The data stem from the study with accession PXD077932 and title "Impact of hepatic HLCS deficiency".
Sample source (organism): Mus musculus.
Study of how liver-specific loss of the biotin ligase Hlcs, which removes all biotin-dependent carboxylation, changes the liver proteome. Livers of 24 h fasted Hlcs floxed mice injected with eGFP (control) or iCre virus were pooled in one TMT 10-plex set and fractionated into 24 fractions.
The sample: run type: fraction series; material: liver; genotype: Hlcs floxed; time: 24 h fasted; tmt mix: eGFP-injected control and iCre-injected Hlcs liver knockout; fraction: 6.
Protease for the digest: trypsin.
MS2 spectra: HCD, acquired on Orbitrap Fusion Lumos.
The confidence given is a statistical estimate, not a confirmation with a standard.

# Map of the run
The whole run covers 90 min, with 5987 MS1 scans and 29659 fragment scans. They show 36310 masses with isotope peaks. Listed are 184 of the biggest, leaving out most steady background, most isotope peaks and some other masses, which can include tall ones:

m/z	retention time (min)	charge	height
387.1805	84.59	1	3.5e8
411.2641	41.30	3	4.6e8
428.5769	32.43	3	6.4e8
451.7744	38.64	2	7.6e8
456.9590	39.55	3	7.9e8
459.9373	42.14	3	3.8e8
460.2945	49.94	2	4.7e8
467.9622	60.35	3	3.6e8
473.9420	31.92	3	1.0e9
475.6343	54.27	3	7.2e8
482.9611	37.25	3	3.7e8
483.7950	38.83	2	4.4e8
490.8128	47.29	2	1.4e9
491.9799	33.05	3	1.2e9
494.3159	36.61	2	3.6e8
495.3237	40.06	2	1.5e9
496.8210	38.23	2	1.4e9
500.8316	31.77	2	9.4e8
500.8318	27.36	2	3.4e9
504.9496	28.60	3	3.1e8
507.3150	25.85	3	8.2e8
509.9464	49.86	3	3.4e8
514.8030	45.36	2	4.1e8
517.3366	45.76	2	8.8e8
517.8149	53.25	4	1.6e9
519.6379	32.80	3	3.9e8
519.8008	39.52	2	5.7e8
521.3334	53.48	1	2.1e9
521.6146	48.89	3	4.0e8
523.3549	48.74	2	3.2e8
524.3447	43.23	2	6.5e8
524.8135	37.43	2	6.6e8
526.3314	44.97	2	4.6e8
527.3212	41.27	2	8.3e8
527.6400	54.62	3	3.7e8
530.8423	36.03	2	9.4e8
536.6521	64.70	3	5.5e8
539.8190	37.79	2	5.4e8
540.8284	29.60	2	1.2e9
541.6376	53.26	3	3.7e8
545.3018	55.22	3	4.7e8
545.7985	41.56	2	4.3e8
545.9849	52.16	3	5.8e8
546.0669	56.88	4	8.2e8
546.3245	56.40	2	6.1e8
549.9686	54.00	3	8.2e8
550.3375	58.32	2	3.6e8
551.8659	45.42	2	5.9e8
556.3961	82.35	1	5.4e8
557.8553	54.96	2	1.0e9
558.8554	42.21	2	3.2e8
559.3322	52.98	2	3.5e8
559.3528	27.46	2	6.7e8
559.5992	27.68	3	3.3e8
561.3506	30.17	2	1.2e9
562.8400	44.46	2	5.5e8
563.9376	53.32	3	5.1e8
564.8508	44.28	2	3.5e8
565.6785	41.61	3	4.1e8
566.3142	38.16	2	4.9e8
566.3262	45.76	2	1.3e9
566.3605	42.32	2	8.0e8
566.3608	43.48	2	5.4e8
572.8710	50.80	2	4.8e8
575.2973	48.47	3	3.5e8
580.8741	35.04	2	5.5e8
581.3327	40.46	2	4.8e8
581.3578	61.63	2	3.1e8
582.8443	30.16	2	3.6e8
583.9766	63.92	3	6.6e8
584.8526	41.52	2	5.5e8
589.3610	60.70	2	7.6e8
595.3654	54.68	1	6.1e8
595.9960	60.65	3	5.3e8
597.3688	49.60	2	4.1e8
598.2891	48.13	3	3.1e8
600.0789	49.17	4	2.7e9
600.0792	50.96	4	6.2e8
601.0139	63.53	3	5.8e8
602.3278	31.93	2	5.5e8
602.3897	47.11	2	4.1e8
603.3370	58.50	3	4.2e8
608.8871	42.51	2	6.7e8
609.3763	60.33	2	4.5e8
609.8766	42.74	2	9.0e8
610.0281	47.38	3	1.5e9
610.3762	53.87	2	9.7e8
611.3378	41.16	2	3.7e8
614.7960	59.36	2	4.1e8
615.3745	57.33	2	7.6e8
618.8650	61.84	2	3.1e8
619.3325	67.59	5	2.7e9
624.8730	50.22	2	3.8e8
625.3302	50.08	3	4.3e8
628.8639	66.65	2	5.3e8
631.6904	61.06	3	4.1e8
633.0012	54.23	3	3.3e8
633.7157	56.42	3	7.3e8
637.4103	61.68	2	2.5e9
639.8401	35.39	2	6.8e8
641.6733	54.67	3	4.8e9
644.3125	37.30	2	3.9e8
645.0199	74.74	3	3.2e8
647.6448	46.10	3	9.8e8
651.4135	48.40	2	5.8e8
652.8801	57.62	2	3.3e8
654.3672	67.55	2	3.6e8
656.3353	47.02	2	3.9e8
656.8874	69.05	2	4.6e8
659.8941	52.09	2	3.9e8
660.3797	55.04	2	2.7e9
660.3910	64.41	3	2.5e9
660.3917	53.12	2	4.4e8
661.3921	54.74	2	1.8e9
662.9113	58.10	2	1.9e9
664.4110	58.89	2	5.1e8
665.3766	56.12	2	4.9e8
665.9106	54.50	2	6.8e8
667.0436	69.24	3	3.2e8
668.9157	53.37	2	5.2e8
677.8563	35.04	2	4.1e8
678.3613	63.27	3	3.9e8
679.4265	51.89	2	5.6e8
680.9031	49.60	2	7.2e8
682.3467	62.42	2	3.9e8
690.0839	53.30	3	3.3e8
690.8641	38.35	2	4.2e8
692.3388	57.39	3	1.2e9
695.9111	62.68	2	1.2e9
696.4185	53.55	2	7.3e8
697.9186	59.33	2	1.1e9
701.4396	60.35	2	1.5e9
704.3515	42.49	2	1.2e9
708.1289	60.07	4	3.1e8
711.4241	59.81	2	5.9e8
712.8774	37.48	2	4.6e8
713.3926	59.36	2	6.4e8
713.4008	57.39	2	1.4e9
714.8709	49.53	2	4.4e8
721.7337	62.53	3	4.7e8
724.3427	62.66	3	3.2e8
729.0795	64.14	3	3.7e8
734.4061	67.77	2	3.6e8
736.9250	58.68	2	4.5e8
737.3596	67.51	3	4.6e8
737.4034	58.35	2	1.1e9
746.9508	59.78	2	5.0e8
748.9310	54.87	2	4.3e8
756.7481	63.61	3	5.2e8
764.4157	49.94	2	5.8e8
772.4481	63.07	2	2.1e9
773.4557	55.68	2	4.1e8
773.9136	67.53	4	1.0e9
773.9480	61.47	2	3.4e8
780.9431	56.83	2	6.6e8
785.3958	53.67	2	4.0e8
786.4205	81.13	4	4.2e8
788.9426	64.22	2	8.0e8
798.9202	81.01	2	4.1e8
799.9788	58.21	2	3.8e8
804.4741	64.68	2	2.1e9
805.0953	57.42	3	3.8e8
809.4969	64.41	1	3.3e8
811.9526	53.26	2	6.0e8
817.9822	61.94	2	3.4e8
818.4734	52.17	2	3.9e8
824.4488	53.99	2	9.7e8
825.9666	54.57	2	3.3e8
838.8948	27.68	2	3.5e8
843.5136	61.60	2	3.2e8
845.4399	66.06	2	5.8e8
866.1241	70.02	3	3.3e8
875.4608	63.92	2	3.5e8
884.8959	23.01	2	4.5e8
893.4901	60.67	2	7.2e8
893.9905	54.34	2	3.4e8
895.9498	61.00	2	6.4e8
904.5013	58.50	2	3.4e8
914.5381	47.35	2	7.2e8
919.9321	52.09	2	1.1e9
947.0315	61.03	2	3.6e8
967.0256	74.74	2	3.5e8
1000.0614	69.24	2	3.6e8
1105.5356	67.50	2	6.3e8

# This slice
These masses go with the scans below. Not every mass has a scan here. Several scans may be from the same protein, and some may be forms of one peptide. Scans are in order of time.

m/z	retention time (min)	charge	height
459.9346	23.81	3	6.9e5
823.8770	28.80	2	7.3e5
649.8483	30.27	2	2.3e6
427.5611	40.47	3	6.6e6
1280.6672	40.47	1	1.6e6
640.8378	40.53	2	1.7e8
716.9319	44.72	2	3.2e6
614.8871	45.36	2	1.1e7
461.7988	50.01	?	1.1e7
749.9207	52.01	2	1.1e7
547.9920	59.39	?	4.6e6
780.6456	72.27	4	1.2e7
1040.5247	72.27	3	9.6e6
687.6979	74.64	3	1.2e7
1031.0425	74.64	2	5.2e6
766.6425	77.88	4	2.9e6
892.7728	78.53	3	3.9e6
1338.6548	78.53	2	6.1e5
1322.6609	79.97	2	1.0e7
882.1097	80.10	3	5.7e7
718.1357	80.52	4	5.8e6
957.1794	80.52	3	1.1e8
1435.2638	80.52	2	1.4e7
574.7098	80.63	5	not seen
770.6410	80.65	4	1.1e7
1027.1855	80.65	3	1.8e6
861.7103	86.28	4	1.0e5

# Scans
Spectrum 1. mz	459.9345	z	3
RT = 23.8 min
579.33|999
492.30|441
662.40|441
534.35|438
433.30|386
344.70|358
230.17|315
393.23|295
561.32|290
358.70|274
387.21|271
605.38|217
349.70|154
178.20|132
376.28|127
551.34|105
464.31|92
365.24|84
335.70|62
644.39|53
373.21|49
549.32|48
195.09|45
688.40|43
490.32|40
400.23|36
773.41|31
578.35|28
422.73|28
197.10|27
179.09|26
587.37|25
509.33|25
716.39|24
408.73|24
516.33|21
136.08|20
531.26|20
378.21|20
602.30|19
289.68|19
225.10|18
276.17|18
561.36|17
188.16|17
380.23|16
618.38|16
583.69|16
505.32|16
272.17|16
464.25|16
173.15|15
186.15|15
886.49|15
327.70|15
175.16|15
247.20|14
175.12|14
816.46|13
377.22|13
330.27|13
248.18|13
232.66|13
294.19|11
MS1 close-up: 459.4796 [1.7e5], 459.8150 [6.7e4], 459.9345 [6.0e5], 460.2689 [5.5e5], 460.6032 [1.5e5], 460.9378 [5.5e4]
Assignments:
376.28	y_1 +K[TMT6plex]
433.30	y_2 +G
534.35	y_3 +T
605.38	y_4 +A
662.40	y_5 +G
400.23	y_6++ +H
886.49	y_7 +S
393.23	b_1 +[TMT6plex]-Y
492.30	b_2 +V
579.33	b_3 +S
716.39	b_4 +H
358.70	b_4++
773.41	b_5 +G
387.21	b_5++
422.73	b_6++ +A
516.33	y_3-H2O
587.37	y_4-H2O
294.19	y_4-H2O++
644.39	y_5-H2O
561.32	b_3-H2O
349.70	b_4-H2O++
378.21	b_5-H2O++
464.25	b_7-H2O++
365.24	a_1
464.31	a_2
551.34	a_3
688.40	a_4
195.09	int. HG
197.10	int. SH-CO
225.10	int. SH
136.08	imm(Y)
230.17	intact tag
First choice: [TMT6plex]-YVSHGATGK[TMT6plex] (very strong)
From: Argininosuccinate synthase (Ass1, P16460)

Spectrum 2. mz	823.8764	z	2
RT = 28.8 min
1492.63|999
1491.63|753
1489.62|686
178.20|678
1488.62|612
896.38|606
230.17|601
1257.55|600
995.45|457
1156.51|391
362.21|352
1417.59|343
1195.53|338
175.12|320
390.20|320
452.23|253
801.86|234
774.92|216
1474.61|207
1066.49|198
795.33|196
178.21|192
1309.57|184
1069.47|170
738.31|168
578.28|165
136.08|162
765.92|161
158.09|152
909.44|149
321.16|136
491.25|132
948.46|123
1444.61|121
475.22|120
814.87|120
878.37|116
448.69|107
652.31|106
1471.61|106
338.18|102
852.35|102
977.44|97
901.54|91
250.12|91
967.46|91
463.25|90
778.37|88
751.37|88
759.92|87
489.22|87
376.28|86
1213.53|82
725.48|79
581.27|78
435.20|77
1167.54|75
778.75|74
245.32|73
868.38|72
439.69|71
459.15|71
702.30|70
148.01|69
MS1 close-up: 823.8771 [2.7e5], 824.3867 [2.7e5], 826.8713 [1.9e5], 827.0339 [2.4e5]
Assignments:
175.12	y_1 +R
338.18	y_2 +Y
452.23	y_3 +N
581.27	y_4 +E
652.31	y_5 +A
751.37	y_6 +V
909.44	y_8 +GT
1069.47	y_9 +C[Carbamidomethyl]
1156.51	y_10 +S
1257.55	y_11 +T
390.20	b_1 +[TMT6plex]-C[Carbamidomethyl]
491.25	b_2 +T
578.28	b_3 +S
738.31	b_4 +C[Carbamidomethyl]
795.33	b_5 +G
896.38	b_6 +T
995.45	b_7 +V
1066.49	b_8 +A
1195.53	b_9 +E
1309.57	b_10 +N
158.09	y_1-NH3
321.16	y_2-NH3
435.20	y_3-NH3
878.37	b_6-H2O
977.44	b_7-H2O
362.21	a_1
463.25	a_2
868.38	a_6
967.46	a_7
1167.54	a_9
814.87	parent-H2O++
136.08	imm(Y)
230.17	intact tag
First choice: [TMT6plex]-C[Carbamidomethyl]TSC[Carbamidomethyl]GTVAENYR (very strong)
From: NAD-dependent protein deacylase sirtuin-5, mitochondrial (Sirt5, Q8K2C6)

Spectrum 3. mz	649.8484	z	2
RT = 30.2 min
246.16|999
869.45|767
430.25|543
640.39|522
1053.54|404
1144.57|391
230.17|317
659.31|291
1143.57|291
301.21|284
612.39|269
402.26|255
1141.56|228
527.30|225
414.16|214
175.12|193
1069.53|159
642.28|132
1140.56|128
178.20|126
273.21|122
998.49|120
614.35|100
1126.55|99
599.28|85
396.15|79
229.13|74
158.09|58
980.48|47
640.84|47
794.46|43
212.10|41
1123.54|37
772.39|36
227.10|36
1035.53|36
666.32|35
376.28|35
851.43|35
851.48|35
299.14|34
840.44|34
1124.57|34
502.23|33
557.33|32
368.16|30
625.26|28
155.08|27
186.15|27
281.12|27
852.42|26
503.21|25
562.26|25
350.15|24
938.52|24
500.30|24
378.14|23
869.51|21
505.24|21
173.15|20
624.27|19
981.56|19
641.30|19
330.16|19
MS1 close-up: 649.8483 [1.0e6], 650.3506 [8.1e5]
Assignments:
175.12	y_1 +R
246.16	y_2 +A
505.24	y_5 +GSD
562.26	y_6 +G
659.31	y_7 +P
330.16	y_7++
772.39	y_8 +L
869.45	y_9 +P
998.49	y_10 +E
301.21	b_1 +[TMT6plex]-A
430.25	b_2 +E
527.30	b_3 +P
640.39	b_4 +L
794.46	b_6 +PG
851.48	b_7 +G
938.52	b_8 +S
1053.54	b_9 +D
158.09	y_1-NH3
229.13	y_2-NH3
641.30	y_7-H2O
642.28	y_7-NH3
851.43	y_9-H2O
852.42	y_9-NH3
980.48	y_10-H2O
1035.53	b_9-H2O
273.21	a_1
402.26	a_2
612.39	a_4
640.84	parent-H2O++
155.08	int. PG
212.10	int. PGG
227.10	int. EP
299.14	int. PGGS
414.16	int. PGGSD
230.17	intact tag
First choice: [TMT6plex]-AEPLPGGSDAR (very strong)
From: RIKEN cDNA 1110065P20 gene (1110065P20Rik, V9GXF1)

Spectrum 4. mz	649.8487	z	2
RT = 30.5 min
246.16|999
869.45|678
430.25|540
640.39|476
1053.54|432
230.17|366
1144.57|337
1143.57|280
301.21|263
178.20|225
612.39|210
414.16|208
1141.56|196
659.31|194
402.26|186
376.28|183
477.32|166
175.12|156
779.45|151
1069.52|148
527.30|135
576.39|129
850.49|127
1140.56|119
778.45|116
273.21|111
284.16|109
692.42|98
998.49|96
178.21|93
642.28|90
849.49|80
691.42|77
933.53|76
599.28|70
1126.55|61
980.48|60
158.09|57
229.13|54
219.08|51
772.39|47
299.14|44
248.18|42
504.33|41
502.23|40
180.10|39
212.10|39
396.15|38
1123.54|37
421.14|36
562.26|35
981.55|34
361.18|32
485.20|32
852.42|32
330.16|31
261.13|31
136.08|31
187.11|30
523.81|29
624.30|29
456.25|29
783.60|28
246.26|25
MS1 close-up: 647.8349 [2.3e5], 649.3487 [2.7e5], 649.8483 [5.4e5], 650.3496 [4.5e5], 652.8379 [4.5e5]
Same precursor as scan 3 and at about the same time. Recurring here: scan 3's y_1, y_2, y_6, y_7, y_7++, y_8, y_9 and y_10.
Assignments:
175.12	y_1 +R
246.16	y_2 +A
361.18	y_3 +D
562.26	y_6 +GGS
659.31	y_7 +P
330.16	y_7++
772.39	y_8 +L
869.45	y_9 +P
998.49	y_10 +E
301.21	b_1 +[TMT6plex]-A
430.25	b_2 +E
527.30	b_3 +P
640.39	b_4 +L
1053.54	b_9
158.09	y_1-NH3
229.13	y_2-NH3
642.28	y_7-NH3
852.42	y_9-NH3
980.48	y_10-H2O
273.21	a_1
402.26	a_2
612.39	a_4
212.10	int. PGG
299.14	int. PGGS
414.16	int. PGGSD
485.20	int. PGGSDA
230.17	intact tag
First choice: [TMT6plex]-AEPLPGGSDAR (very strong)
From: RIKEN cDNA 1110065P20 gene (1110065P20Rik, V9GXF1)

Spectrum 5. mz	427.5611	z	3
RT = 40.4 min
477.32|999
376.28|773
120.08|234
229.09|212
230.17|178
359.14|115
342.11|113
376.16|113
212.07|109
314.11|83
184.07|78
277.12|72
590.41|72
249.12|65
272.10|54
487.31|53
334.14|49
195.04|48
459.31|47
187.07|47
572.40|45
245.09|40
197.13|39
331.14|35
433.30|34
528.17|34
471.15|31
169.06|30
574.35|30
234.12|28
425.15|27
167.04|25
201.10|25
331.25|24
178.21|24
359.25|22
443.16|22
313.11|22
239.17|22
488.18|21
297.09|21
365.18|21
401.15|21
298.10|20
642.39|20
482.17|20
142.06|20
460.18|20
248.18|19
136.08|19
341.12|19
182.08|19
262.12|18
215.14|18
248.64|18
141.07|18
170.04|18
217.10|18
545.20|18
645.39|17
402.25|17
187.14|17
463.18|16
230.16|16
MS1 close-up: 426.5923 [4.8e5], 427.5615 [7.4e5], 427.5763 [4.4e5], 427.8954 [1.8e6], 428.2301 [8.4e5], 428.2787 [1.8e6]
Assignments:
376.28	y_1 +K[TMT6plex]
477.32	y_2 +T
239.17	y_2++
590.41	y_3 +I
229.09	b_2 +NN
376.16	b_3 +F
359.25	y_1-NH3
459.31	y_2-H2O
230.16	y_2-H2O++
572.40	y_3-H2O
212.07	b_2-NH3
359.14	b_3-NH3
488.18	b_4-NH3
545.20	b_5-NH3
201.10	a_2
169.06	int. EG-H2O
187.07	int. EG
187.14	int. IT-CO
197.13	int. IT-H2O
215.14	int. IT
234.12	int. NF-CO
249.12	int. FE-CO
262.12	int. NF
277.12	int. FE
334.14	int. FEG
463.18	int. FEGE
120.08	imm(F)
230.17	intact tag
First choice: NNFEGEITK[TMT6plex] (very strong)
From: Protein disulfide-isomerase (P4hb, P09103)

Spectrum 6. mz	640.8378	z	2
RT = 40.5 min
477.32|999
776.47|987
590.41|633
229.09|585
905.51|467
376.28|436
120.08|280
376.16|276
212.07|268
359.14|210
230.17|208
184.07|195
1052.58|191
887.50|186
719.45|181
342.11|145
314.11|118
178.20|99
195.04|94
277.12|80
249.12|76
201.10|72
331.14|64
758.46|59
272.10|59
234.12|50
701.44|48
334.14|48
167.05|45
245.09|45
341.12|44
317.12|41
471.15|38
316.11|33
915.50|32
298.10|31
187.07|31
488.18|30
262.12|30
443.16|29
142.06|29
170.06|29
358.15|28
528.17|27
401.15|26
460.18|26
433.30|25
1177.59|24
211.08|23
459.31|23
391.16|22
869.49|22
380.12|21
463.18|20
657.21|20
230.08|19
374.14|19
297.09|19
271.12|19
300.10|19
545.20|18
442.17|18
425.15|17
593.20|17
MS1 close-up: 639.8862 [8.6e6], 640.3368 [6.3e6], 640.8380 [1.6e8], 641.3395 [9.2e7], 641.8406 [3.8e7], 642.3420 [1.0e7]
The same neutral mass as scan 5, at another charge and at about the same time. The peaks in common include that scan's b_2, b_3, y_1, y_2 and y_3.
Assignments:
376.28	y_1 +K[TMT6plex]
477.32	y_2 +T
590.41	y_3 +I
719.45	y_4 +E
776.47	y_5 +G
905.51	y_6 +E
1052.58	y_7 +F
229.09	b_2 +NN
376.16	b_3 +F
459.31	y_2-H2O
701.44	y_4-H2O
758.46	y_5-H2O
887.50	y_6-H2O
211.08	b_2-H2O
212.07	b_2-NH3
358.15	b_3-H2O
359.14	b_3-NH3
488.18	b_4-NH3
545.20	b_5-NH3
201.10	a_2
187.07	int. EG
234.12	int. NF-CO
249.12	int. FE-CO
262.12	int. NF
277.12	int. FE
298.10	int. EGE-H2O
316.11	int. EGE
334.14	int. FEG
391.16	int. NFE
463.18	int. FEGE
120.08	imm(F)
230.17	intact tag
First choice: NNFEGEITK[TMT6plex] (very strong)
From: Protein disulfide-isomerase (P4hb, P09103)

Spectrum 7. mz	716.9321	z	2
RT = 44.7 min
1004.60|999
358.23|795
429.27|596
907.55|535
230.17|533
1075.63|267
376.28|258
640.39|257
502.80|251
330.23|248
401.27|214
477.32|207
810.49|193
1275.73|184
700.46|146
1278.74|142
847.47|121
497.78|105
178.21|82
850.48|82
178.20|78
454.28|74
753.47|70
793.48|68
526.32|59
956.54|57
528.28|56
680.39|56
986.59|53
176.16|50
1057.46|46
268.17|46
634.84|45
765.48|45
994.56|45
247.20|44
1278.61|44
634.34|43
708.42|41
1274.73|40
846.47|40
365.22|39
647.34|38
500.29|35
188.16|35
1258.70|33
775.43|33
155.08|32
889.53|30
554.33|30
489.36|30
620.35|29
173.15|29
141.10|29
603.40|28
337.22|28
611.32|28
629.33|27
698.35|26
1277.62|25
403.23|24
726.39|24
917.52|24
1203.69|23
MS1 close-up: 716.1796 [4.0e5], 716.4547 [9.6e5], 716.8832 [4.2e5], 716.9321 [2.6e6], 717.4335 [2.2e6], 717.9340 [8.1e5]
Assignments:
376.28	y_1 +K[TMT6plex]
477.32	y_2 +T
640.39	y_3 +Y
753.47	y_4 +L
810.49	y_5 +G
907.55	y_6 +P
454.28	y_6++
1004.60	y_7 +P
502.80	y_7++
1075.63	y_8 +A
358.23	b_1 +[TMT6plex]-Q
429.27	b_2 +A
526.32	b_3 +P
680.39	b_5 +PG
793.48	b_6 +L
956.54	b_7 +Y
889.53	y_6-H2O
986.59	y_7-H2O
330.23	a_1
401.27	a_2
765.48	a_6
708.42	parent-NH3++
155.08	int. PG
268.17	int. PGL
365.22	int. PPGL
528.28	int. PPGLY
629.33	int. PPGLYT
230.17	intact tag
First choice: [TMT6plex]-QAPPGLYTK[TMT6plex] (very strong)
From: Argininosuccinate synthase (Ass1, P16460)

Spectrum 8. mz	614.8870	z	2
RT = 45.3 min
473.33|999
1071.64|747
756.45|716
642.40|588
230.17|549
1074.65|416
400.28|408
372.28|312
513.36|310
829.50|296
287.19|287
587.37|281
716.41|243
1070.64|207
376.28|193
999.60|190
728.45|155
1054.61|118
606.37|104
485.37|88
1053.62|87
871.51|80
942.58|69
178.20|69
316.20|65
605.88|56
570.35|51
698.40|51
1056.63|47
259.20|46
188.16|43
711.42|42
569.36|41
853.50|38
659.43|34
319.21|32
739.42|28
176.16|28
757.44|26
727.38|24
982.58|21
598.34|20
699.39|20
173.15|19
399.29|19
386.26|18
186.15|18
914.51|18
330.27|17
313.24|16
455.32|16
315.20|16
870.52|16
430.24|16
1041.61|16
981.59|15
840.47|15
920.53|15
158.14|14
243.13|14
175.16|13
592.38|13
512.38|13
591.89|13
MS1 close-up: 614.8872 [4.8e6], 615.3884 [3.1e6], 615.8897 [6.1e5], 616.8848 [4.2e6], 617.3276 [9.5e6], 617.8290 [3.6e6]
Assignments:
376.28	y_1 +K[TMT6plex]
473.33	y_2 +P
587.37	y_3 +N
716.41	y_4 +E
829.50	y_5 +L
942.58	y_6 +I
287.19	b_1 +[TMT6plex]-G
400.28	b_2 +I
513.36	b_3 +L
642.40	b_4 +E
756.45	b_5 +N
853.50	b_6 +P
455.32	y_2-H2O
569.36	y_3-H2O
570.35	y_3-NH3
698.40	y_4-H2O
699.39	y_4-NH3
739.42	b_5-NH3
259.20	a_1
372.28	a_2
485.37	a_3
728.45	a_5
605.88	parent-H2O++
606.37	parent-NH3++
243.13	int. LE
230.17	intact tag
First choice: [TMT6plex]-GILENPK[TMT6plex] (very strong)
From: Argininosuccinate synthase (Ass1, P16460)

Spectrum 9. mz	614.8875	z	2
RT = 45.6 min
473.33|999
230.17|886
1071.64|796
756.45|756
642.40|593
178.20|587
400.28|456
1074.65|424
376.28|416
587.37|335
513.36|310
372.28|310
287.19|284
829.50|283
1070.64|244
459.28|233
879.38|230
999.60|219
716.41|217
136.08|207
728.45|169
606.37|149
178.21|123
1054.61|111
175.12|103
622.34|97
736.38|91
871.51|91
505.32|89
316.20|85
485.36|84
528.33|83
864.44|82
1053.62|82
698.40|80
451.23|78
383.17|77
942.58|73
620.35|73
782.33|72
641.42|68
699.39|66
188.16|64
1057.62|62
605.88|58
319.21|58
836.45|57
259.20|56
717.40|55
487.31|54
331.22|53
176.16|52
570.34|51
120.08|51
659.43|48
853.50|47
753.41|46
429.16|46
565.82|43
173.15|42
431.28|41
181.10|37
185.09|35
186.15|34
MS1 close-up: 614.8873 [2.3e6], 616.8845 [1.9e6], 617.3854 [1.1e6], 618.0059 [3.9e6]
Same precursor as scan 8 and at about the same time. Shared peaks include that scan's b_5, b_6, y_1, y_2, y_3, y_4, y_5 and y_6.
Assignments:
376.28	y_1 +K[TMT6plex]
473.33	y_2 +P
587.37	y_3 +N
716.41	y_4 +E
829.50	y_5 +L
942.58	y_6 +I
287.19	b_1 +[TMT6plex]-G
400.28	b_2 +I
513.36	b_3 +L
642.40	b_4 +E
756.45	b_5 +N
853.50	b_6 +P
570.34	y_3-NH3
698.40	y_4-H2O
699.39	y_4-NH3
259.20	a_1
372.28	a_2
485.36	a_3
728.45	a_5
605.88	parent-H2O++
606.37	parent-NH3++
230.17	intact tag
First choice: [TMT6plex]-GILENPK[TMT6plex] (very strong)
From: Argininosuccinate synthase (Ass1, P16460)

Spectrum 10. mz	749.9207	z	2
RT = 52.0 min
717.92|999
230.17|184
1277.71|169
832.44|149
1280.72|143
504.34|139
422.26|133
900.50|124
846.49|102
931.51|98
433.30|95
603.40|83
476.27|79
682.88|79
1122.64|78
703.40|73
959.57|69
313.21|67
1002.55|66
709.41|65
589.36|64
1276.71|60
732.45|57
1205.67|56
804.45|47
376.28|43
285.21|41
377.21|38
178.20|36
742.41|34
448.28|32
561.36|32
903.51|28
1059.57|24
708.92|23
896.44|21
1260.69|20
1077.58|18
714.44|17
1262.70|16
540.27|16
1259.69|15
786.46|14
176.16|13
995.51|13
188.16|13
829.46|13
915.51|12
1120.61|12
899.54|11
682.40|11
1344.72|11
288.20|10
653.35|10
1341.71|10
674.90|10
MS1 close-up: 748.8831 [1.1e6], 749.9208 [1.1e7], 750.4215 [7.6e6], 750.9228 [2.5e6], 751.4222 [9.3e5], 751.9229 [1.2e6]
Assignments:
376.28	y_1 +K[TMT6plex]
433.30	y_2 +G
504.34	y_3 +A
603.40	y_4 +V
732.45	y_5 +E
846.49	y_6 +N
959.57	y_7 +L
1122.64	y_8 +Y
377.21	b_1 +[TMT6plex]-M[Oxidation]
540.27	b_2 +Y
653.35	b_3 +L
896.44	b_5 +NE
995.51	b_6 +V
714.44	y_5-H2O
829.46	y_6-NH3
476.27	b_2-CH4SO
589.36	b_3-CH4SO
703.40	b_4-CH4SO
832.44	b_5-CH4SO
931.51	b_6-CH4SO
1002.55	b_7-CH4SO
1059.57	b_8-CH4SO
717.92	parent-CH4SO++
230.17	intact tag
First choice: [TMT6plex]-M[Oxidation]YLNEVAGK[TMT6plex] (very strong)
From: Argininosuccinate synthase (Ass1, P16460)

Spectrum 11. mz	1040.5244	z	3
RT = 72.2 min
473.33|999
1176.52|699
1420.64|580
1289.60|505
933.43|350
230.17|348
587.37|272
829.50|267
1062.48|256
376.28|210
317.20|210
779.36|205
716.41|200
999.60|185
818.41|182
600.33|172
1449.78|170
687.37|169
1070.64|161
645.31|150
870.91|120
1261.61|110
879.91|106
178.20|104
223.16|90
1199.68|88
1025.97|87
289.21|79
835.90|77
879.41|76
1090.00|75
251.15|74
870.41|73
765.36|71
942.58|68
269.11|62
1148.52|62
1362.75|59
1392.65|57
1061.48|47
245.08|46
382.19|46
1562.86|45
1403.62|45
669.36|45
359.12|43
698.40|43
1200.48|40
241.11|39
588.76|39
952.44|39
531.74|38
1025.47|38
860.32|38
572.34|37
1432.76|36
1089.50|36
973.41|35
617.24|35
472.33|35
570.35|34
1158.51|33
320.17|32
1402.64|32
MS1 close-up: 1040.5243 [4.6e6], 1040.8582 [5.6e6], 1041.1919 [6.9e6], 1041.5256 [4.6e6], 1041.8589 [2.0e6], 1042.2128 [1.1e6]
Compared with scan 9, this peptide measures about 1890.79 Da heavier. Recurring here: that scan's y_1, y_2, y_3, y_4, y_5 and y_6.
Assignments:
376.28	y_1 +K[TMT6plex]
473.33	y_2 +P
587.37	y_3 +N
716.41	y_4 +E
829.50	y_5 +L
942.58	y_6 +I
999.60	y_7 +G
1070.64	y_8 +A
1199.68	y_9 +E
1362.75	y_10 +Y
1449.78	y_11 +S
1562.86	y_12 +I
317.20	b_1 +[TMT6plex]-S
600.33	b_3 +PW
687.37	b_4 +S
818.41	b_5 +M
933.43	b_6 +D
1062.48	b_7 +E
1176.52	b_8 +N
1289.60	b_9 +L
1420.64	b_10 +M
779.36	b_11++ +H
835.90	b_12++ +I
879.41	b_13++ +S
1025.47	b_15++ +YE
1089.50	b_17++ +AG
570.35	y_3-NH3
698.40	y_4-H2O
1432.76	y_11-NH3
669.36	b_4-H2O
1158.51	b_8-H2O
1402.64	b_10-H2O
1403.62	b_10-NH3
870.41	b_13-H2O++
289.21	a_1
572.34	a_3
1148.52	a_8
1261.61	a_9
1392.65	a_10
223.16	int. HI-CO
241.11	int. MH-CO
245.08	int. DE
251.15	int. HI
269.11	int. MH
359.12	int. DEN
382.19	int. LMH
617.24	int. PWSMD
230.17	intact tag
870.91	b_13-H2O++ iso1
879.91	b_13++ iso1
1025.97	b_15++ iso1
1090.00	b_17++ iso1
First choice: [TMT6plex]-SPWSMDENLMHISYEAGILENPK[TMT6plex] (very strong)
From: Argininosuccinate synthase (Ass1, P16460)

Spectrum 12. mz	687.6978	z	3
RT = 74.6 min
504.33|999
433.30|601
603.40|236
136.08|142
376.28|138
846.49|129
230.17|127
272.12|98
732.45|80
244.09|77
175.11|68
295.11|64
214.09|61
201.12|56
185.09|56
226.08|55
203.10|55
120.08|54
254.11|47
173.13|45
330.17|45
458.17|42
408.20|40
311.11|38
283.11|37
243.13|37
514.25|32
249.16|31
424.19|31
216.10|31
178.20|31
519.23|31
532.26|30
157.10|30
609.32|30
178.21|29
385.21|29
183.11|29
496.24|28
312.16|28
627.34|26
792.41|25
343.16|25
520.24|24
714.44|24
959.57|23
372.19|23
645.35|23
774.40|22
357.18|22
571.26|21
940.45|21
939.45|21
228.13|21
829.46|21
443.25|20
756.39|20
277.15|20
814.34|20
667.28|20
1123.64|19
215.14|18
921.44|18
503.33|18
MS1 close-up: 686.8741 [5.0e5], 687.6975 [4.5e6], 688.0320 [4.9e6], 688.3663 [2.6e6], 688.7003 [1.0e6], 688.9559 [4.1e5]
Relative to scan 10, this peptide measures about 562.24 Da heavier. Recurring here: scan 10's y_1, y_2, y_3, y_4, y_5, y_6 and y_7. Shifted by that mass: that scan's b_1 to 939.45 (b_8 here).
Assignments:
376.28	y_1 +K[TMT6plex]
433.30	y_2 +G
504.33	y_3 +A
603.40	y_4 +V
732.45	y_5 +E
846.49	y_6 +N
959.57	y_7 +L
203.10	b_2 +TT
532.26	b_5 +SLE
645.35	b_6 +L
792.41	b_7 +F
939.45	b_8 +M[Oxidation]
714.44	y_5-H2O
829.46	y_6-NH3
185.09	b_2-H2O
272.12	b_3-H2O
385.21	b_4-H2O
514.25	b_5-H2O
627.34	b_6-H2O
774.40	b_7-H2O
921.44	b_8-H2O
175.11	a_2
173.13	int. SL-CO
183.11	int. SL-H2O
201.12	int. SL
215.14	int. LE-CO
216.10	int. NE-CO
226.08	int. NE-H2O
228.13	int. LN
243.13	int. LE
244.09	int. NE
249.16	int. YL-CO
277.15	int. YL
283.11	int. M[Oxidation]Y-CO
295.11	int. FM[Oxidation]
311.11	int. M[Oxidation]Y
312.16	int. SLE-H2O
330.17	int. SLE
343.16	int. NEV
357.18	int. LNE
408.20	int. LFM[Oxidation]
424.19	int. M[Oxidation]YL
443.25	int. SLEL
458.17	int. FM[Oxidation]Y
520.24	int. YLNE
571.26	int. LFM[Oxidation]Y
120.08	imm(F)
136.08	imm(Y)
230.17	intact tag
940.45	b_8 iso1
First choice: TTSLELFM[Oxidation]YLNEVAGK[TMT6plex] (very strong)
From: Argininosuccinate synthase (Ass1, P16460)

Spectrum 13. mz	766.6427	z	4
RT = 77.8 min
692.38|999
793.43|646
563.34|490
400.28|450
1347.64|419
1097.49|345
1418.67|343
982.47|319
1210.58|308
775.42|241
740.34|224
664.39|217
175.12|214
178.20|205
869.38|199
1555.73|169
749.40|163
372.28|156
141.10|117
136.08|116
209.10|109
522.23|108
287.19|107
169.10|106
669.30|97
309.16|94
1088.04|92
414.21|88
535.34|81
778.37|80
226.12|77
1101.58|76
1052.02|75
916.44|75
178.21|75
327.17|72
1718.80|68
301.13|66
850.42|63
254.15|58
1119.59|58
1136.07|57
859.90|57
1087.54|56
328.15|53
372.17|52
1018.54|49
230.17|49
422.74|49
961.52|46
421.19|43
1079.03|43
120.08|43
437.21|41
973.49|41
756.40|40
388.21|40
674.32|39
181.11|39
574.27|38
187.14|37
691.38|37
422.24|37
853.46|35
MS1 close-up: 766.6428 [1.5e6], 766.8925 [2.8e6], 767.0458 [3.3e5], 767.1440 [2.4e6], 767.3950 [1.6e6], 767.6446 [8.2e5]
Assignments:
175.12	y_1 +R
421.19	y_3 +MD
522.23	y_4 +T
669.30	y_5 +F
740.34	y_6 +A
869.38	y_7 +E
982.47	y_8 +I
1097.49	y_9 +D
1210.58	y_10 +L
1347.64	y_11 +H
674.32	y_11++
1418.67	y_12 +A
1555.73	y_13 +H
778.37	y_13++
1718.80	y_14 +Y
859.90	y_14++
916.44	y_15++ +L
1052.02	y_18++ +GTI
1087.54	y_19++ +A
1136.07	y_20++ +P
287.19	b_1 +[TMT6plex]-G
400.28	b_2 +I
563.34	b_3 +Y
692.38	b_4 +E
793.43	b_5 +T
961.52	b_7 +PA
1018.54	b_8 +G
1119.59	b_9 +T
1079.03	y_19-NH3++
1101.58	b_9-H2O
372.28	a_2
535.34	a_3
664.39	a_4
141.10	int. PA-CO
169.10	int. PA
181.11	int. HA-CO
209.10	int. HA
226.12	int. PAG
301.13	int. YH
327.17	int. TPAG
328.15	int. ETP
372.17	int. YHA
414.21	int. LYH
437.21	int. AHLD
120.08	imm(F)
136.08	imm(Y)
230.17	intact tag
1088.04	y_19++ iso1
First choice: [TMT6plex]-GIYETPAGTILYHAHLDIEAFTMDR (very strong)
From: Argininosuccinate synthase (Ass1, P16460)

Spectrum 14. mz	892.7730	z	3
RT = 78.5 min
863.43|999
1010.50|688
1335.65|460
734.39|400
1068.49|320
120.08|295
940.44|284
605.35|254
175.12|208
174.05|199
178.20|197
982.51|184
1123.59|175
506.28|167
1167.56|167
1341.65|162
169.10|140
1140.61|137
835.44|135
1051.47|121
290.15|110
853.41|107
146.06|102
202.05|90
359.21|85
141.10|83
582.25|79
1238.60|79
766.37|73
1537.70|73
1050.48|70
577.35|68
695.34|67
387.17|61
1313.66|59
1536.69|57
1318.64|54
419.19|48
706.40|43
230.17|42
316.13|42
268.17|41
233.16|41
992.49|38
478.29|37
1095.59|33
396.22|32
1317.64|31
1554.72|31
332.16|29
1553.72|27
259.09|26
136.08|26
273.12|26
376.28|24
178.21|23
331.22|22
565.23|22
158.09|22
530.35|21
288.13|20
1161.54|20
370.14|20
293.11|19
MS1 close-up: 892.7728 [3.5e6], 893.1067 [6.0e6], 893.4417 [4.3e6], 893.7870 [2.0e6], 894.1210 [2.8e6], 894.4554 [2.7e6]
Assignments:
175.12	y_1 +R
290.15	y_2 +D
419.19	y_3 +E
582.25	y_4 +Y
695.34	y_5 +L
766.37	y_6 +A
853.41	y_7 +S
940.44	y_8 +S
1068.49	y_9 +Q
1167.56	y_10 +V
1238.60	y_11 +A
1335.65	y_12 +P
1553.72	y_13 +W[Dioxidation]
359.21	b_1 +[TMT6plex]-E
506.28	b_2 +F
605.35	b_3 +V
734.39	b_4 +E
863.43	b_5 +E
1010.50	b_6 +F
1123.59	b_7 +I
1341.65	b_8 +W[Dioxidation]
158.09	y_1-NH3
273.12	y_2-NH3
565.23	y_4-NH3
1050.48	y_9-H2O
1051.47	y_9-NH3
1317.64	y_12-H2O
1318.64	y_12-NH3
1536.69	y_13-NH3
992.49	b_6-H2O
331.22	a_1
478.29	a_2
577.35	a_3
706.40	a_4
835.44	a_5
982.51	a_6
1095.59	a_7
1313.66	a_8
141.10	int. PA-CO
169.10	int. PA
259.09	int. EE
268.17	int. PAV
288.13	int. W[Dioxidation]P-CO
293.11	int. YE
316.13	int. W[Dioxidation]P
332.16	int. IW[Dioxidation]
387.17	int. W[Dioxidation]PA
396.22	int. PAVQ
120.08	imm(F)
136.08	imm(Y)
230.17	intact tag
1537.70	y_13-NH3 iso1
1554.72	y_13 iso1
First choice: [TMT6plex]-EFVEEFIW[Dioxidation]PAVQSSALYEDR (strong)
From: Argininosuccinate synthase (Ass1, P16460)

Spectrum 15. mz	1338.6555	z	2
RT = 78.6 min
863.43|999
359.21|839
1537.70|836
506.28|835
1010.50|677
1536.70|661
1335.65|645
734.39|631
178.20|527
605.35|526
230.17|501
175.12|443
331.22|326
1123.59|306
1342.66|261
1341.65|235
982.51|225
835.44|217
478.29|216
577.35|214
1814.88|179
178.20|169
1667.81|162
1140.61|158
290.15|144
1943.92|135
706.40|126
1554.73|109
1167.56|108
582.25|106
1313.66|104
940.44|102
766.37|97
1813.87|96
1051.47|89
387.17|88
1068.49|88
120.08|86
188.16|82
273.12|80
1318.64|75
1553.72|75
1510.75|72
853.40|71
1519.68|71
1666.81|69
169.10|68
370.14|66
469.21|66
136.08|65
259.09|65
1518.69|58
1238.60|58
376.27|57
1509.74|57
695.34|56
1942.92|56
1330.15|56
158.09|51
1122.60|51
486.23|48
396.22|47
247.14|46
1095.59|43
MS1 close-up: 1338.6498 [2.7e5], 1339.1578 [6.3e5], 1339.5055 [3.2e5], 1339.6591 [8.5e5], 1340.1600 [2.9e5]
The same neutral mass as scan 14, at another charge and at about the same time. Recurring here: scan 14's y_6, y_7, y_8, y_9, y_10, y_11, y_12 and y_13.
Assignments:
175.12	y_1 +R
290.15	y_2 +D
582.25	y_4 +YE
695.34	y_5 +L
766.37	y_6 +A
853.40	y_7 +S
940.44	y_8 +S
1068.49	y_9 +Q
1167.56	y_10 +V
1238.60	y_11 +A
1335.65	y_12 +P
1553.72	y_13 +W[Dioxidation]
1666.81	y_14 +I
1813.87	y_15 +F
1942.92	y_16 +E
359.21	b_1 +[TMT6plex]-E
506.28	b_2 +F
605.35	b_3 +V
734.39	b_4 +E
863.43	b_5 +E
1010.50	b_6 +F
1123.59	b_7 +I
1341.65	b_8 +W[Dioxidation]
1509.74	b_10 +PA
158.09	y_1-NH3
273.12	y_2-NH3
1051.47	y_9-NH3
1318.64	y_12-NH3
1536.70	y_13-NH3
331.22	a_1
478.29	a_2
577.35	a_3
706.40	a_4
835.44	a_5
982.51	a_6
1095.59	a_7
1313.66	a_8
1330.15	parent-NH3++
169.10	int. PA
247.14	int. FV
259.09	int. EE
387.17	int. W[Dioxidation]PA
396.22	int. PAVQ
486.23	int. W[Dioxidation]PAV
120.08	imm(F)
136.08	imm(Y)
230.17	intact tag
1342.66	b_8 iso1
1510.75	b_10 iso1
1537.70	y_13-NH3 iso1
1554.73	y_13 iso1
1814.88	y_15 iso1
First choice: [TMT6plex]-EFVEEFIW[Dioxidation]PAVQSSALYEDR (strong)
From: Argininosuccinate synthase (Ass1, P16460)

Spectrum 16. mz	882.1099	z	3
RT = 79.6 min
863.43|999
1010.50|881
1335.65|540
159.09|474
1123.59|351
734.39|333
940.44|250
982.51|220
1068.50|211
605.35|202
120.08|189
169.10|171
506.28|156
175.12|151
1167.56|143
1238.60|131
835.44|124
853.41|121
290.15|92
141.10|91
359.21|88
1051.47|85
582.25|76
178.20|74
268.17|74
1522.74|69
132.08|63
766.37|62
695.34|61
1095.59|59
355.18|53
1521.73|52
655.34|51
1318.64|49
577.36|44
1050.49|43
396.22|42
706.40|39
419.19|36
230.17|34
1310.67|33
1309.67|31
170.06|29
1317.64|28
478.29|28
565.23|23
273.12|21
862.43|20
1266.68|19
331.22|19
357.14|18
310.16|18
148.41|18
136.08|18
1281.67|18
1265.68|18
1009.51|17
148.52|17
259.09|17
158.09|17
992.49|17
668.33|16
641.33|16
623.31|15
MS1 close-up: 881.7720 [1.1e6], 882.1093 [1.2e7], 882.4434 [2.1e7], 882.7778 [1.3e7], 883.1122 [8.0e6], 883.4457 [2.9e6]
Relative to scan 15, this peptide measures about 31.99 Da lighter. Shared peaks include scan 15's y_5, y_6, y_7, y_8, y_9, y_10, y_11 and y_12. Shifted by that mass: that scan's b_8 to 1309.67, y_13 to 1521.73.
Assignments:
175.12	y_1 +R
290.15	y_2 +D
419.19	y_3 +E
582.25	y_4 +Y
695.34	y_5 +L
766.37	y_6 +A
853.41	y_7 +S
940.44	y_8 +S
1068.50	y_9 +Q
1167.56	y_10 +V
1238.60	y_11 +A
1335.65	y_12 +P
668.33	y_12++
1521.73	y_13 +W
359.21	b_1 +[TMT6plex]-E
506.28	b_2 +F
605.35	b_3 +V
734.39	b_4 +E
863.43	b_5 +E
1010.50	b_6 +F
1123.59	b_7 +I
1309.67	b_8 +W
158.09	y_1-NH3
273.12	y_2-NH3
565.23	y_4-NH3
1050.49	y_9-H2O
1051.47	y_9-NH3
1317.64	y_12-H2O
1318.64	y_12-NH3
992.49	b_6-H2O
331.22	a_1
478.29	a_2
577.36	a_3
706.40	a_4
835.44	a_5
982.51	a_6
1095.59	a_7
1281.67	a_8
141.10	int. PA-CO
169.10	int. PA
259.09	int. EE
268.17	int. PAV
355.18	int. WPA
396.22	int. PAVQ
120.08	imm(F)
136.08	imm(Y)
159.09	imm(W)
230.17	intact tag
1310.67	b_8 iso1
1522.74	y_13 iso1
First choice: [TMT6plex]-EFVEEFIWPAVQSSALYEDR (very strong)
From: Argininosuccinate synthase (Ass1, P16460)

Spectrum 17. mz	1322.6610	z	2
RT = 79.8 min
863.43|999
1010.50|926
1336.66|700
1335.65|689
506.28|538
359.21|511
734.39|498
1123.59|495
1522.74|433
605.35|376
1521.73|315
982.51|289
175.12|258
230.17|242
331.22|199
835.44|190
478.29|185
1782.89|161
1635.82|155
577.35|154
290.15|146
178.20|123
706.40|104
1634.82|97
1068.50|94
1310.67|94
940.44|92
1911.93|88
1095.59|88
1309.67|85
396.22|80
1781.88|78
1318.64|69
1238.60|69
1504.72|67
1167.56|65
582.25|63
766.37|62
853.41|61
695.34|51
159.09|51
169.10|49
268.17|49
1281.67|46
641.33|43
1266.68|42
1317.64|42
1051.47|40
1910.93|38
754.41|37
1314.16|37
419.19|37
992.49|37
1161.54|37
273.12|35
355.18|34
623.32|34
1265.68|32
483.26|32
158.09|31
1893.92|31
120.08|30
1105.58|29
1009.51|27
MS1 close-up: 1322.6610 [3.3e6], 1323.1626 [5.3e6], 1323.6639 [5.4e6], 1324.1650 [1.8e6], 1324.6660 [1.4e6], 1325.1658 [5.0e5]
The same neutral mass as scan 16, in a different charge state and at about the same time. Shared peaks include scan 16's y_6, y_7, y_8, y_9, y_10, y_11, y_12 and y_13.
Assignments:
175.12	y_1 +R
290.15	y_2 +D
419.19	y_3 +E
582.25	y_4 +Y
695.34	y_5 +L
766.37	y_6 +A
853.41	y_7 +S
940.44	y_8 +S
1068.50	y_9 +Q
1167.56	y_10 +V
1238.60	y_11 +A
1335.65	y_12 +P
1521.73	y_13 +W
1634.82	y_14 +I
1781.88	y_15 +F
1910.93	y_16 +E
359.21	b_1 +[TMT6plex]-E
506.28	b_2 +F
605.35	b_3 +V
734.39	b_4 +E
863.43	b_5 +E
1010.50	b_6 +F
1123.59	b_7 +I
1309.67	b_8 +W
158.09	y_1-NH3
273.12	y_2-NH3
1051.47	y_9-NH3
1317.64	y_12-H2O
1318.64	y_12-NH3
1504.72	y_13-NH3
992.49	b_6-H2O
1105.58	b_7-H2O
331.22	a_1
478.29	a_2
577.35	a_3
706.40	a_4
835.44	a_5
982.51	a_6
1095.59	a_7
1281.67	a_8
1314.16	parent-NH3++
169.10	int. PA
268.17	int. PAV
355.18	int. WPA
396.22	int. PAVQ
483.26	int. PAVQS
120.08	imm(F)
159.09	imm(W)
230.17	intact tag
1310.67	b_8 iso1
1336.66	y_12 iso1
1522.74	y_13 iso1
1635.82	y_14 iso1
1782.89	y_15 iso1
First choice: [TMT6plex]-EFVEEFIWPAVQSSALYEDR (very strong)
From: Argininosuccinate synthase (Ass1, P16460)

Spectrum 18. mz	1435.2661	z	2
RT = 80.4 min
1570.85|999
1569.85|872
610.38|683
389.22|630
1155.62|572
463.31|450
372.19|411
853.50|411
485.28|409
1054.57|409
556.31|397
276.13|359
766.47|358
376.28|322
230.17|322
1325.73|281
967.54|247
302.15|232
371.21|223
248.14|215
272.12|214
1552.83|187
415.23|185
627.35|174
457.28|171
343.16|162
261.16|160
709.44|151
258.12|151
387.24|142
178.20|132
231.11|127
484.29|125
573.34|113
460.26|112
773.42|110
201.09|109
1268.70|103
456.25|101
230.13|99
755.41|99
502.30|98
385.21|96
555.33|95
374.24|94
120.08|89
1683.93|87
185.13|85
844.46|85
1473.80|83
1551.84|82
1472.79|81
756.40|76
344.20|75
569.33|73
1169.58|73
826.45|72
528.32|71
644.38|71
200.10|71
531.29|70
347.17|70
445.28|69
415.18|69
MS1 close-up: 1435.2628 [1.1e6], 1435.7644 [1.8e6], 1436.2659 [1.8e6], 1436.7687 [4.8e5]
Assignments:
376.28	y_1 +K[TMT6plex]
463.31	y_2 +S
610.38	y_3 +F
709.44	y_4 +V
766.47	y_5 +G
853.50	y_6 +S
967.54	y_7 +N
1054.57	y_8 +S
1155.62	y_9 +T
1268.70	y_10 +I
1325.73	y_11 +G
1472.79	y_12 +F
1569.85	y_13 +P
276.13	b_2 +QF
389.22	b_3 +L
502.30	b_4 +L
573.34	b_5 +A
644.38	b_6 +A
773.42	b_7 +E
844.46	b_8 +A
1551.84	y_13-H2O
1552.83	y_13-NH3
258.12	b_2-H2O
371.21	b_3-H2O
372.19	b_3-NH3
484.29	b_4-H2O
485.28	b_4-NH3
555.33	b_5-H2O
556.31	b_5-NH3
627.35	b_6-NH3
755.41	b_7-H2O
756.40	b_7-NH3
826.45	b_8-H2O
1169.58	b_11-H2O
248.14	a_2
185.13	int. LA
201.09	int. AE
261.16	int. FL
272.12	int. AAE
302.15	int. PFG
343.16	int. AAEA
374.24	int. FLL
385.21	int. LAAE
415.18	int. AIDD
415.23	int. IPFG
445.28	int. FLLA
120.08	imm(F)
230.17	intact tag
1473.80	y_12 iso1
1570.85	y_13 iso1
First choice: QFLLAAEAIDDIPFGITSNSGVFSK[TMT6plex] (very strong)
From: Protein disulfide-isomerase (P4hb, P09103)

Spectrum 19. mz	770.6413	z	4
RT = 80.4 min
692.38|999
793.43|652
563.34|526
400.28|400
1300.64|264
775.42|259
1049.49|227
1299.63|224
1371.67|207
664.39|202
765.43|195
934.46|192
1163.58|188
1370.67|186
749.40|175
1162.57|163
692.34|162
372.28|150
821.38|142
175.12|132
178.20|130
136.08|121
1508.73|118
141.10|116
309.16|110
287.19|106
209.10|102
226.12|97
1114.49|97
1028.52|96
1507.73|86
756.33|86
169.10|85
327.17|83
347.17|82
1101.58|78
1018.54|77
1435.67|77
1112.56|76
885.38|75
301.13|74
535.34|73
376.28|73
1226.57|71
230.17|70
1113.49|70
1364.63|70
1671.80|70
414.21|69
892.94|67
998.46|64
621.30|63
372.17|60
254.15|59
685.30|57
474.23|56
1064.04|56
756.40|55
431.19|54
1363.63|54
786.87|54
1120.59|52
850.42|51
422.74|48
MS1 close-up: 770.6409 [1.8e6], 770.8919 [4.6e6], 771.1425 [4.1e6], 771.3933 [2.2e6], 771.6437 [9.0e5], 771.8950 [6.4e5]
Relative to scan 13, this peptide measures about 15.99 Da heavier. The peaks in common include that scan's b_1, b_2, b_3, b_4, b_5, b_8 and y_1. Moved by the same mass: that scan's y_5 to 685.30, y_6 to 756.33, y_7 to 885.38, y_8 to 998.46, y_9 to 1113.49.
Assignments:
175.12	y_1 +R
685.30	y_5
756.33	y_6 +A
885.38	y_7 +E
998.46	y_8 +I
1113.49	y_9 +D
1226.57	y_10 +L
1363.63	y_11 +H
287.19	b_1 +[TMT6plex]-G
400.28	b_2 +I
563.34	b_3 +Y
692.38	b_4 +E
793.43	b_5 +T
1018.54	b_8 +PAG
474.23	y_4-CH4SO
621.30	y_5-CH4SO
692.34	y_6-CH4SO
821.38	y_7-CH4SO
934.46	y_8-CH4SO
1049.49	y_9-CH4SO
1162.57	y_10-CH4SO
1299.63	y_11-CH4SO
1370.67	y_12-CH4SO
1507.73	y_13-CH4SO
1101.58	b_9-H2O
372.28	a_2
535.34	a_3
664.39	a_4
765.43	a_5
141.10	int. PA-CO
169.10	int. PA
209.10	int. HA
226.12	int. PAG
301.13	int. YH
327.17	int. TPAG
372.17	int. YHA
414.21	int. LYH
136.08	imm(Y)
230.17	intact tag
1114.49	y_9 iso1
1163.58	y_10-CH4SO iso1
1300.64	y_11-CH4SO iso1
1364.63	y_11 iso1
1371.67	y_12-CH4SO iso1
1508.73	y_13-CH4SO iso1
First choice: [TMT6plex]-GIYETPAGTILYHAHLDIEAFTM[Oxidation]DR (very strong)
From: Argininosuccinate synthase (Ass1, P16460)

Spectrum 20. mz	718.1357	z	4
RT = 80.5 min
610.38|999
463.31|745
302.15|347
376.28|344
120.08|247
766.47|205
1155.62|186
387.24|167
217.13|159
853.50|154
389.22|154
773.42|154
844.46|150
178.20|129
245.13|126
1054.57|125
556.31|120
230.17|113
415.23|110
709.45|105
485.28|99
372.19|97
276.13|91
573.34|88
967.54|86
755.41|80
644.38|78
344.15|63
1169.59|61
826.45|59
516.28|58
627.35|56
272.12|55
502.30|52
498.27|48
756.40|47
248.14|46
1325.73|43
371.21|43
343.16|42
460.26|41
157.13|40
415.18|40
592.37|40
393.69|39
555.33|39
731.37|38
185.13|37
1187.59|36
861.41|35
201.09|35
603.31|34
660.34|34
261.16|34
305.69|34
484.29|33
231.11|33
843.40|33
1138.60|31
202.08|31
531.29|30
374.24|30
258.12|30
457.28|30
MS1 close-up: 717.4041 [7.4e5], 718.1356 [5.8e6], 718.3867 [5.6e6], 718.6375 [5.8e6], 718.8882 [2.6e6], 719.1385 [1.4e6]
Same neutral mass as scan 18, in a different charge state and at about the same time. Shared peaks include that scan's y_3, y_4, y_5, y_6, y_7, y_8, y_9 and y_11.
Assignments:
376.28	y_1 +K[TMT6plex]
463.31	y_2 +S
610.38	y_3 +F
305.69	y_3++
709.45	y_4 +V
766.47	y_5 +G
853.50	y_6 +S
967.54	y_7 +N
1054.57	y_8 +S
1155.62	y_9 +T
1325.73	y_11 +GI
276.13	b_2 +QF
389.22	b_3 +L
502.30	b_4 +L
573.34	b_5 +A
644.38	b_6 +A
773.42	b_7 +E
844.46	b_8 +A
1187.59	b_11 +IDD
592.37	y_3-H2O
1138.60	y_9-NH3
258.12	b_2-H2O
371.21	b_3-H2O
372.19	b_3-NH3
484.29	b_4-H2O
485.28	b_4-NH3
555.33	b_5-H2O
556.31	b_5-NH3
627.35	b_6-NH3
755.41	b_7-H2O
756.40	b_7-NH3
826.45	b_8-H2O
1169.59	b_11-H2O
248.14	a_2
157.13	int. LA-CO
185.13	int. LA
201.09	int. AE
202.08	int. SN
217.13	int. PF-CO
245.13	int. PF
261.16	int. FL
272.12	int. AAE
302.15	int. PFG
343.16	int. AAEA
344.15	int. IDD
374.24	int. FLL
415.18	int. AIDD
415.23	int. IPFG
516.28	int. PFGIT
603.31	int. PFGITS
120.08	imm(F)
230.17	intact tag
First choice: QFLLAAEAIDDIPFGITSNSGVFSK[TMT6plex] (very strong)
From: Protein disulfide-isomerase (P4hb, P09103)

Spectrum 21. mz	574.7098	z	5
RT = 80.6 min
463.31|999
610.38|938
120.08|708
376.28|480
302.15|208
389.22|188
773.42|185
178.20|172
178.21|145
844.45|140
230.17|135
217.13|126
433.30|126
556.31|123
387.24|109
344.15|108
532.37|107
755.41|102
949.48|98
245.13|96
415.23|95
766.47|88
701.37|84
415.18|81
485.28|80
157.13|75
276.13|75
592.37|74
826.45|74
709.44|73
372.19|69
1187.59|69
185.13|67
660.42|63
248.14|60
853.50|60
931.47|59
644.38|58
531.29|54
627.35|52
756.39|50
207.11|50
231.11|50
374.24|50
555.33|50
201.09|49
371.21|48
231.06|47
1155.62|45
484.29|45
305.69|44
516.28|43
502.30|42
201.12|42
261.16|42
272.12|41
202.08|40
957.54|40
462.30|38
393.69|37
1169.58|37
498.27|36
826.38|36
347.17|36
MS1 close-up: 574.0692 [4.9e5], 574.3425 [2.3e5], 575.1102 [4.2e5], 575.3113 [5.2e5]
The same neutral mass as scan 20, in a different charge state and at about the same time. The peaks in common include that scan's y_1, y_2, y_3, y_3++, y_4, y_5, y_6 and y_9.
Assignments:
376.28	y_1 +K[TMT6plex]
463.31	y_2 +S
610.38	y_3 +F
305.69	y_3++
709.44	y_4 +V
766.47	y_5 +G
853.50	y_6 +S
1155.62	y_9 +TSN
276.13	b_2 +QF
389.22	b_3 +L
502.30	b_4 +L
644.38	b_6 +AA
773.42	b_7 +E
844.45	b_8 +A
957.54	b_9 +I
1187.59	b_11 +DD
592.37	y_3-H2O
371.21	b_3-H2O
372.19	b_3-NH3
484.29	b_4-H2O
485.28	b_4-NH3
555.33	b_5-H2O
556.31	b_5-NH3
627.35	b_6-NH3
755.41	b_7-H2O
756.39	b_7-NH3
826.45	b_8-H2O
1169.58	b_11-H2O
248.14	a_2
157.13	int. LA-CO
185.13	int. LA
201.09	int. AE
202.08	int. SN
217.13	int. PF-CO
231.06	int. DD
245.13	int. PF
261.16	int. FL
272.12	int. AAE
302.15	int. PFG
344.15	int. IDD
374.24	int. FLL
415.18	int. AIDD
415.23	int. IPFG
516.28	int. PFGIT
120.08	imm(F)
230.17	intact tag
First choice: QFLLAAEAIDDIPFGITSNSGVFSK[TMT6plex] (very strong)
From: Protein disulfide-isomerase (P4hb, P09103)

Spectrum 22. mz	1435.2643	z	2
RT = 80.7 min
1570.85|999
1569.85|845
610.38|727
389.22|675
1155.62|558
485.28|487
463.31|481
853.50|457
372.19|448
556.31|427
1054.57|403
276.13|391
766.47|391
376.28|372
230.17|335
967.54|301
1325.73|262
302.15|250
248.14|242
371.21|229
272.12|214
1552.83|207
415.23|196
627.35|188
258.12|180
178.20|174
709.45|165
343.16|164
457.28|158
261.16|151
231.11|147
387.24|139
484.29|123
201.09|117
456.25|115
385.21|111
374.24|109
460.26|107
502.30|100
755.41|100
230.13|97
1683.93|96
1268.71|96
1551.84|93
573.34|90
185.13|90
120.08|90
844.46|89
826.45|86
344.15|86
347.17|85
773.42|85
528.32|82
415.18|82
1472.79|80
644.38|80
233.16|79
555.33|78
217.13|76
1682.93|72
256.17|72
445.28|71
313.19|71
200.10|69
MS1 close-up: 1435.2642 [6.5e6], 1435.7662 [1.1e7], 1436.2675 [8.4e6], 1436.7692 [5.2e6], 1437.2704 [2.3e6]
Same neutral mass as scan 20, at another charge and at about the same time. The peaks in common include that scan's y_3, y_4, y_5, y_6, y_7, y_8, y_9 and y_11.
Assignments:
376.28	y_1 +K[TMT6plex]
463.31	y_2 +S
610.38	y_3 +F
709.45	y_4 +V
766.47	y_5 +G
853.50	y_6 +S
967.54	y_7 +N
1054.57	y_8 +S
1155.62	y_9 +T
1268.71	y_10 +I
1325.73	y_11 +G
1472.79	y_12 +F
1569.85	y_13 +P
1682.93	y_14 +I
276.13	b_2 +QF
389.22	b_3 +L
502.30	b_4 +L
573.34	b_5 +A
644.38	b_6 +A
773.42	b_7 +E
844.46	b_8 +A
1551.84	y_13-H2O
1552.83	y_13-NH3
258.12	b_2-H2O
371.21	b_3-H2O
372.19	b_3-NH3
484.29	b_4-H2O
485.28	b_4-NH3
555.33	b_5-H2O
556.31	b_5-NH3
627.35	b_6-NH3
755.41	b_7-H2O
826.45	b_8-H2O
248.14	a_2
185.13	int. LA
201.09	int. AE
233.16	int. FL-CO
256.17	int. LAA
261.16	int. FL
272.12	int. AAE
302.15	int. PFG
343.16	int. AAEA
344.15	int. IDD
374.24	int. FLL
385.21	int. LAAE
415.18	int. AIDD
415.23	int. IPFG
445.28	int. FLLA
120.08	imm(F)
230.17	intact tag
1570.85	y_13 iso1
1683.93	y_14 iso1
First choice: QFLLAAEAIDDIPFGITSNSGVFSK[TMT6plex] (very strong)
From: Protein disulfide-isomerase (P4hb, P09103)

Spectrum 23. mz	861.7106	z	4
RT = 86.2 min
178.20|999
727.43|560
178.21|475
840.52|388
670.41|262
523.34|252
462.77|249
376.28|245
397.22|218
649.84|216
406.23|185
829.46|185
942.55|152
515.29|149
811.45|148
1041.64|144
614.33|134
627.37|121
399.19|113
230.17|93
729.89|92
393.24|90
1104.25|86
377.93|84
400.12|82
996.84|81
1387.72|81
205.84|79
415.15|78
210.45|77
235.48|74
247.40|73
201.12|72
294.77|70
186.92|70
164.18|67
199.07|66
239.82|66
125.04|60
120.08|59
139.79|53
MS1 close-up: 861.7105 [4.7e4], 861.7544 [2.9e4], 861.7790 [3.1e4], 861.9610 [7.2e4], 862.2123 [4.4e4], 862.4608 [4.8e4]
Assignments:
376.28	y_1 +K[TMT6plex]
523.34	y_2 +F
670.41	y_3 +F
727.43	y_4 +G
840.52	y_5 +I
627.37	b_5
829.46	b_7 +TT
942.55	b_8 +L
1387.72	b_13
811.45	b_7-H2O
120.08	imm(F)
230.17	intact tag
First choice: [TMT6plex]-TGPAATTLSDTAAAESLVDSSEVTVIGFFK[TMT6plex] (strong)
From: Protein disulfide-isomerase (P4hb, P09103)

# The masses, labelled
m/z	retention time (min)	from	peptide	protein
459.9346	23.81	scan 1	[TMT6plex]-YVSHGATGK[TMT6plex]	Ass1
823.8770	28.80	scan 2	[TMT6plex]-C[Carbamidomethyl]TSC[Carbamidomethyl]GTVAENYR	Sirt5
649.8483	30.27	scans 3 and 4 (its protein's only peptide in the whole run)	[TMT6plex]-AEPLPGGSDAR	RIKEN cDNA 1110065P20 gene (V9GXF1) (rests on one peptide)
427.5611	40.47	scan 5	NNFEGEITK[TMT6plex]	P4hb
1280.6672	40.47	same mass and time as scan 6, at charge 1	NNFEGEITK[TMT6plex]	P4hb
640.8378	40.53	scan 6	NNFEGEITK[TMT6plex]	P4hb
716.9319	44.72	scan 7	[TMT6plex]-QAPPGLYTK[TMT6plex]	Ass1
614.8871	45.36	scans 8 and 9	[TMT6plex]-GILENPK[TMT6plex]	Ass1
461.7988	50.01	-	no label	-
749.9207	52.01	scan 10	[TMT6plex]-M[Oxidation]YLNEVAGK[TMT6plex]	Ass1
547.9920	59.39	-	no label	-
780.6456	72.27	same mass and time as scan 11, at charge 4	[TMT6plex]-SPWSMDENLMHISYEAGILENPK[TMT6plex]	Ass1
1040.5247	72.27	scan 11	[TMT6plex]-SPWSMDENLMHISYEAGILENPK[TMT6plex]	Ass1
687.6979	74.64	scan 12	TTSLELFM[Oxidation]YLNEVAGK[TMT6plex]	Ass1
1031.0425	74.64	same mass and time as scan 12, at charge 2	TTSLELFM[Oxidation]YLNEVAGK[TMT6plex]	Ass1
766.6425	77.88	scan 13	[TMT6plex]-GIYETPAGTILYHAHLDIEAFTMDR	Ass1
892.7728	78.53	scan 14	[TMT6plex]-EFVEEFIW[Dioxidation]PAVQSSALYEDR	Ass1
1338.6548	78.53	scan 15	[TMT6plex]-EFVEEFIW[Dioxidation]PAVQSSALYEDR	Ass1
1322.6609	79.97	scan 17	[TMT6plex]-EFVEEFIWPAVQSSALYEDR	Ass1
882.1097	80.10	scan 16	[TMT6plex]-EFVEEFIWPAVQSSALYEDR	Ass1
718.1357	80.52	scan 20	QFLLAAEAIDDIPFGITSNSGVFSK[TMT6plex]	P4hb
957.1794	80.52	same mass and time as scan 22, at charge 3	QFLLAAEAIDDIPFGITSNSGVFSK[TMT6plex]	P4hb
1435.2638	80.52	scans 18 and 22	QFLLAAEAIDDIPFGITSNSGVFSK[TMT6plex]	P4hb
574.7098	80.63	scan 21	QFLLAAEAIDDIPFGITSNSGVFSK[TMT6plex]	P4hb
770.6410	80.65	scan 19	[TMT6plex]-GIYETPAGTILYHAHLDIEAFTM[Oxidation]DR	Ass1
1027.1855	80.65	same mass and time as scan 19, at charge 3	[TMT6plex]-GIYETPAGTILYHAHLDIEAFTM[Oxidation]DR	Ass1
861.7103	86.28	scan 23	[TMT6plex]-TGPAATTLSDTAAAESLVDSSEVTVIGFFK[TMT6plex]	P4hb

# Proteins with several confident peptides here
- Scans 1, 7, 8, 9, 10, 11, 12, 13, 14, 15, 16, 17 and 19: 8 peptides of Argininosuccinate synthase (Ass1, P16460). These scans cover residues 67-86, 113-121, 177-199, 201-209, 245-260 and 280-304 of its 412 residues.
- Scans 5, 6, 18, 20, 21, 22 and 23: 3 peptides of Protein disulfide-isomerase (P4hb, P09103). These scans cover residues 135-164, 173-197 and 216-224 of its 509 residues.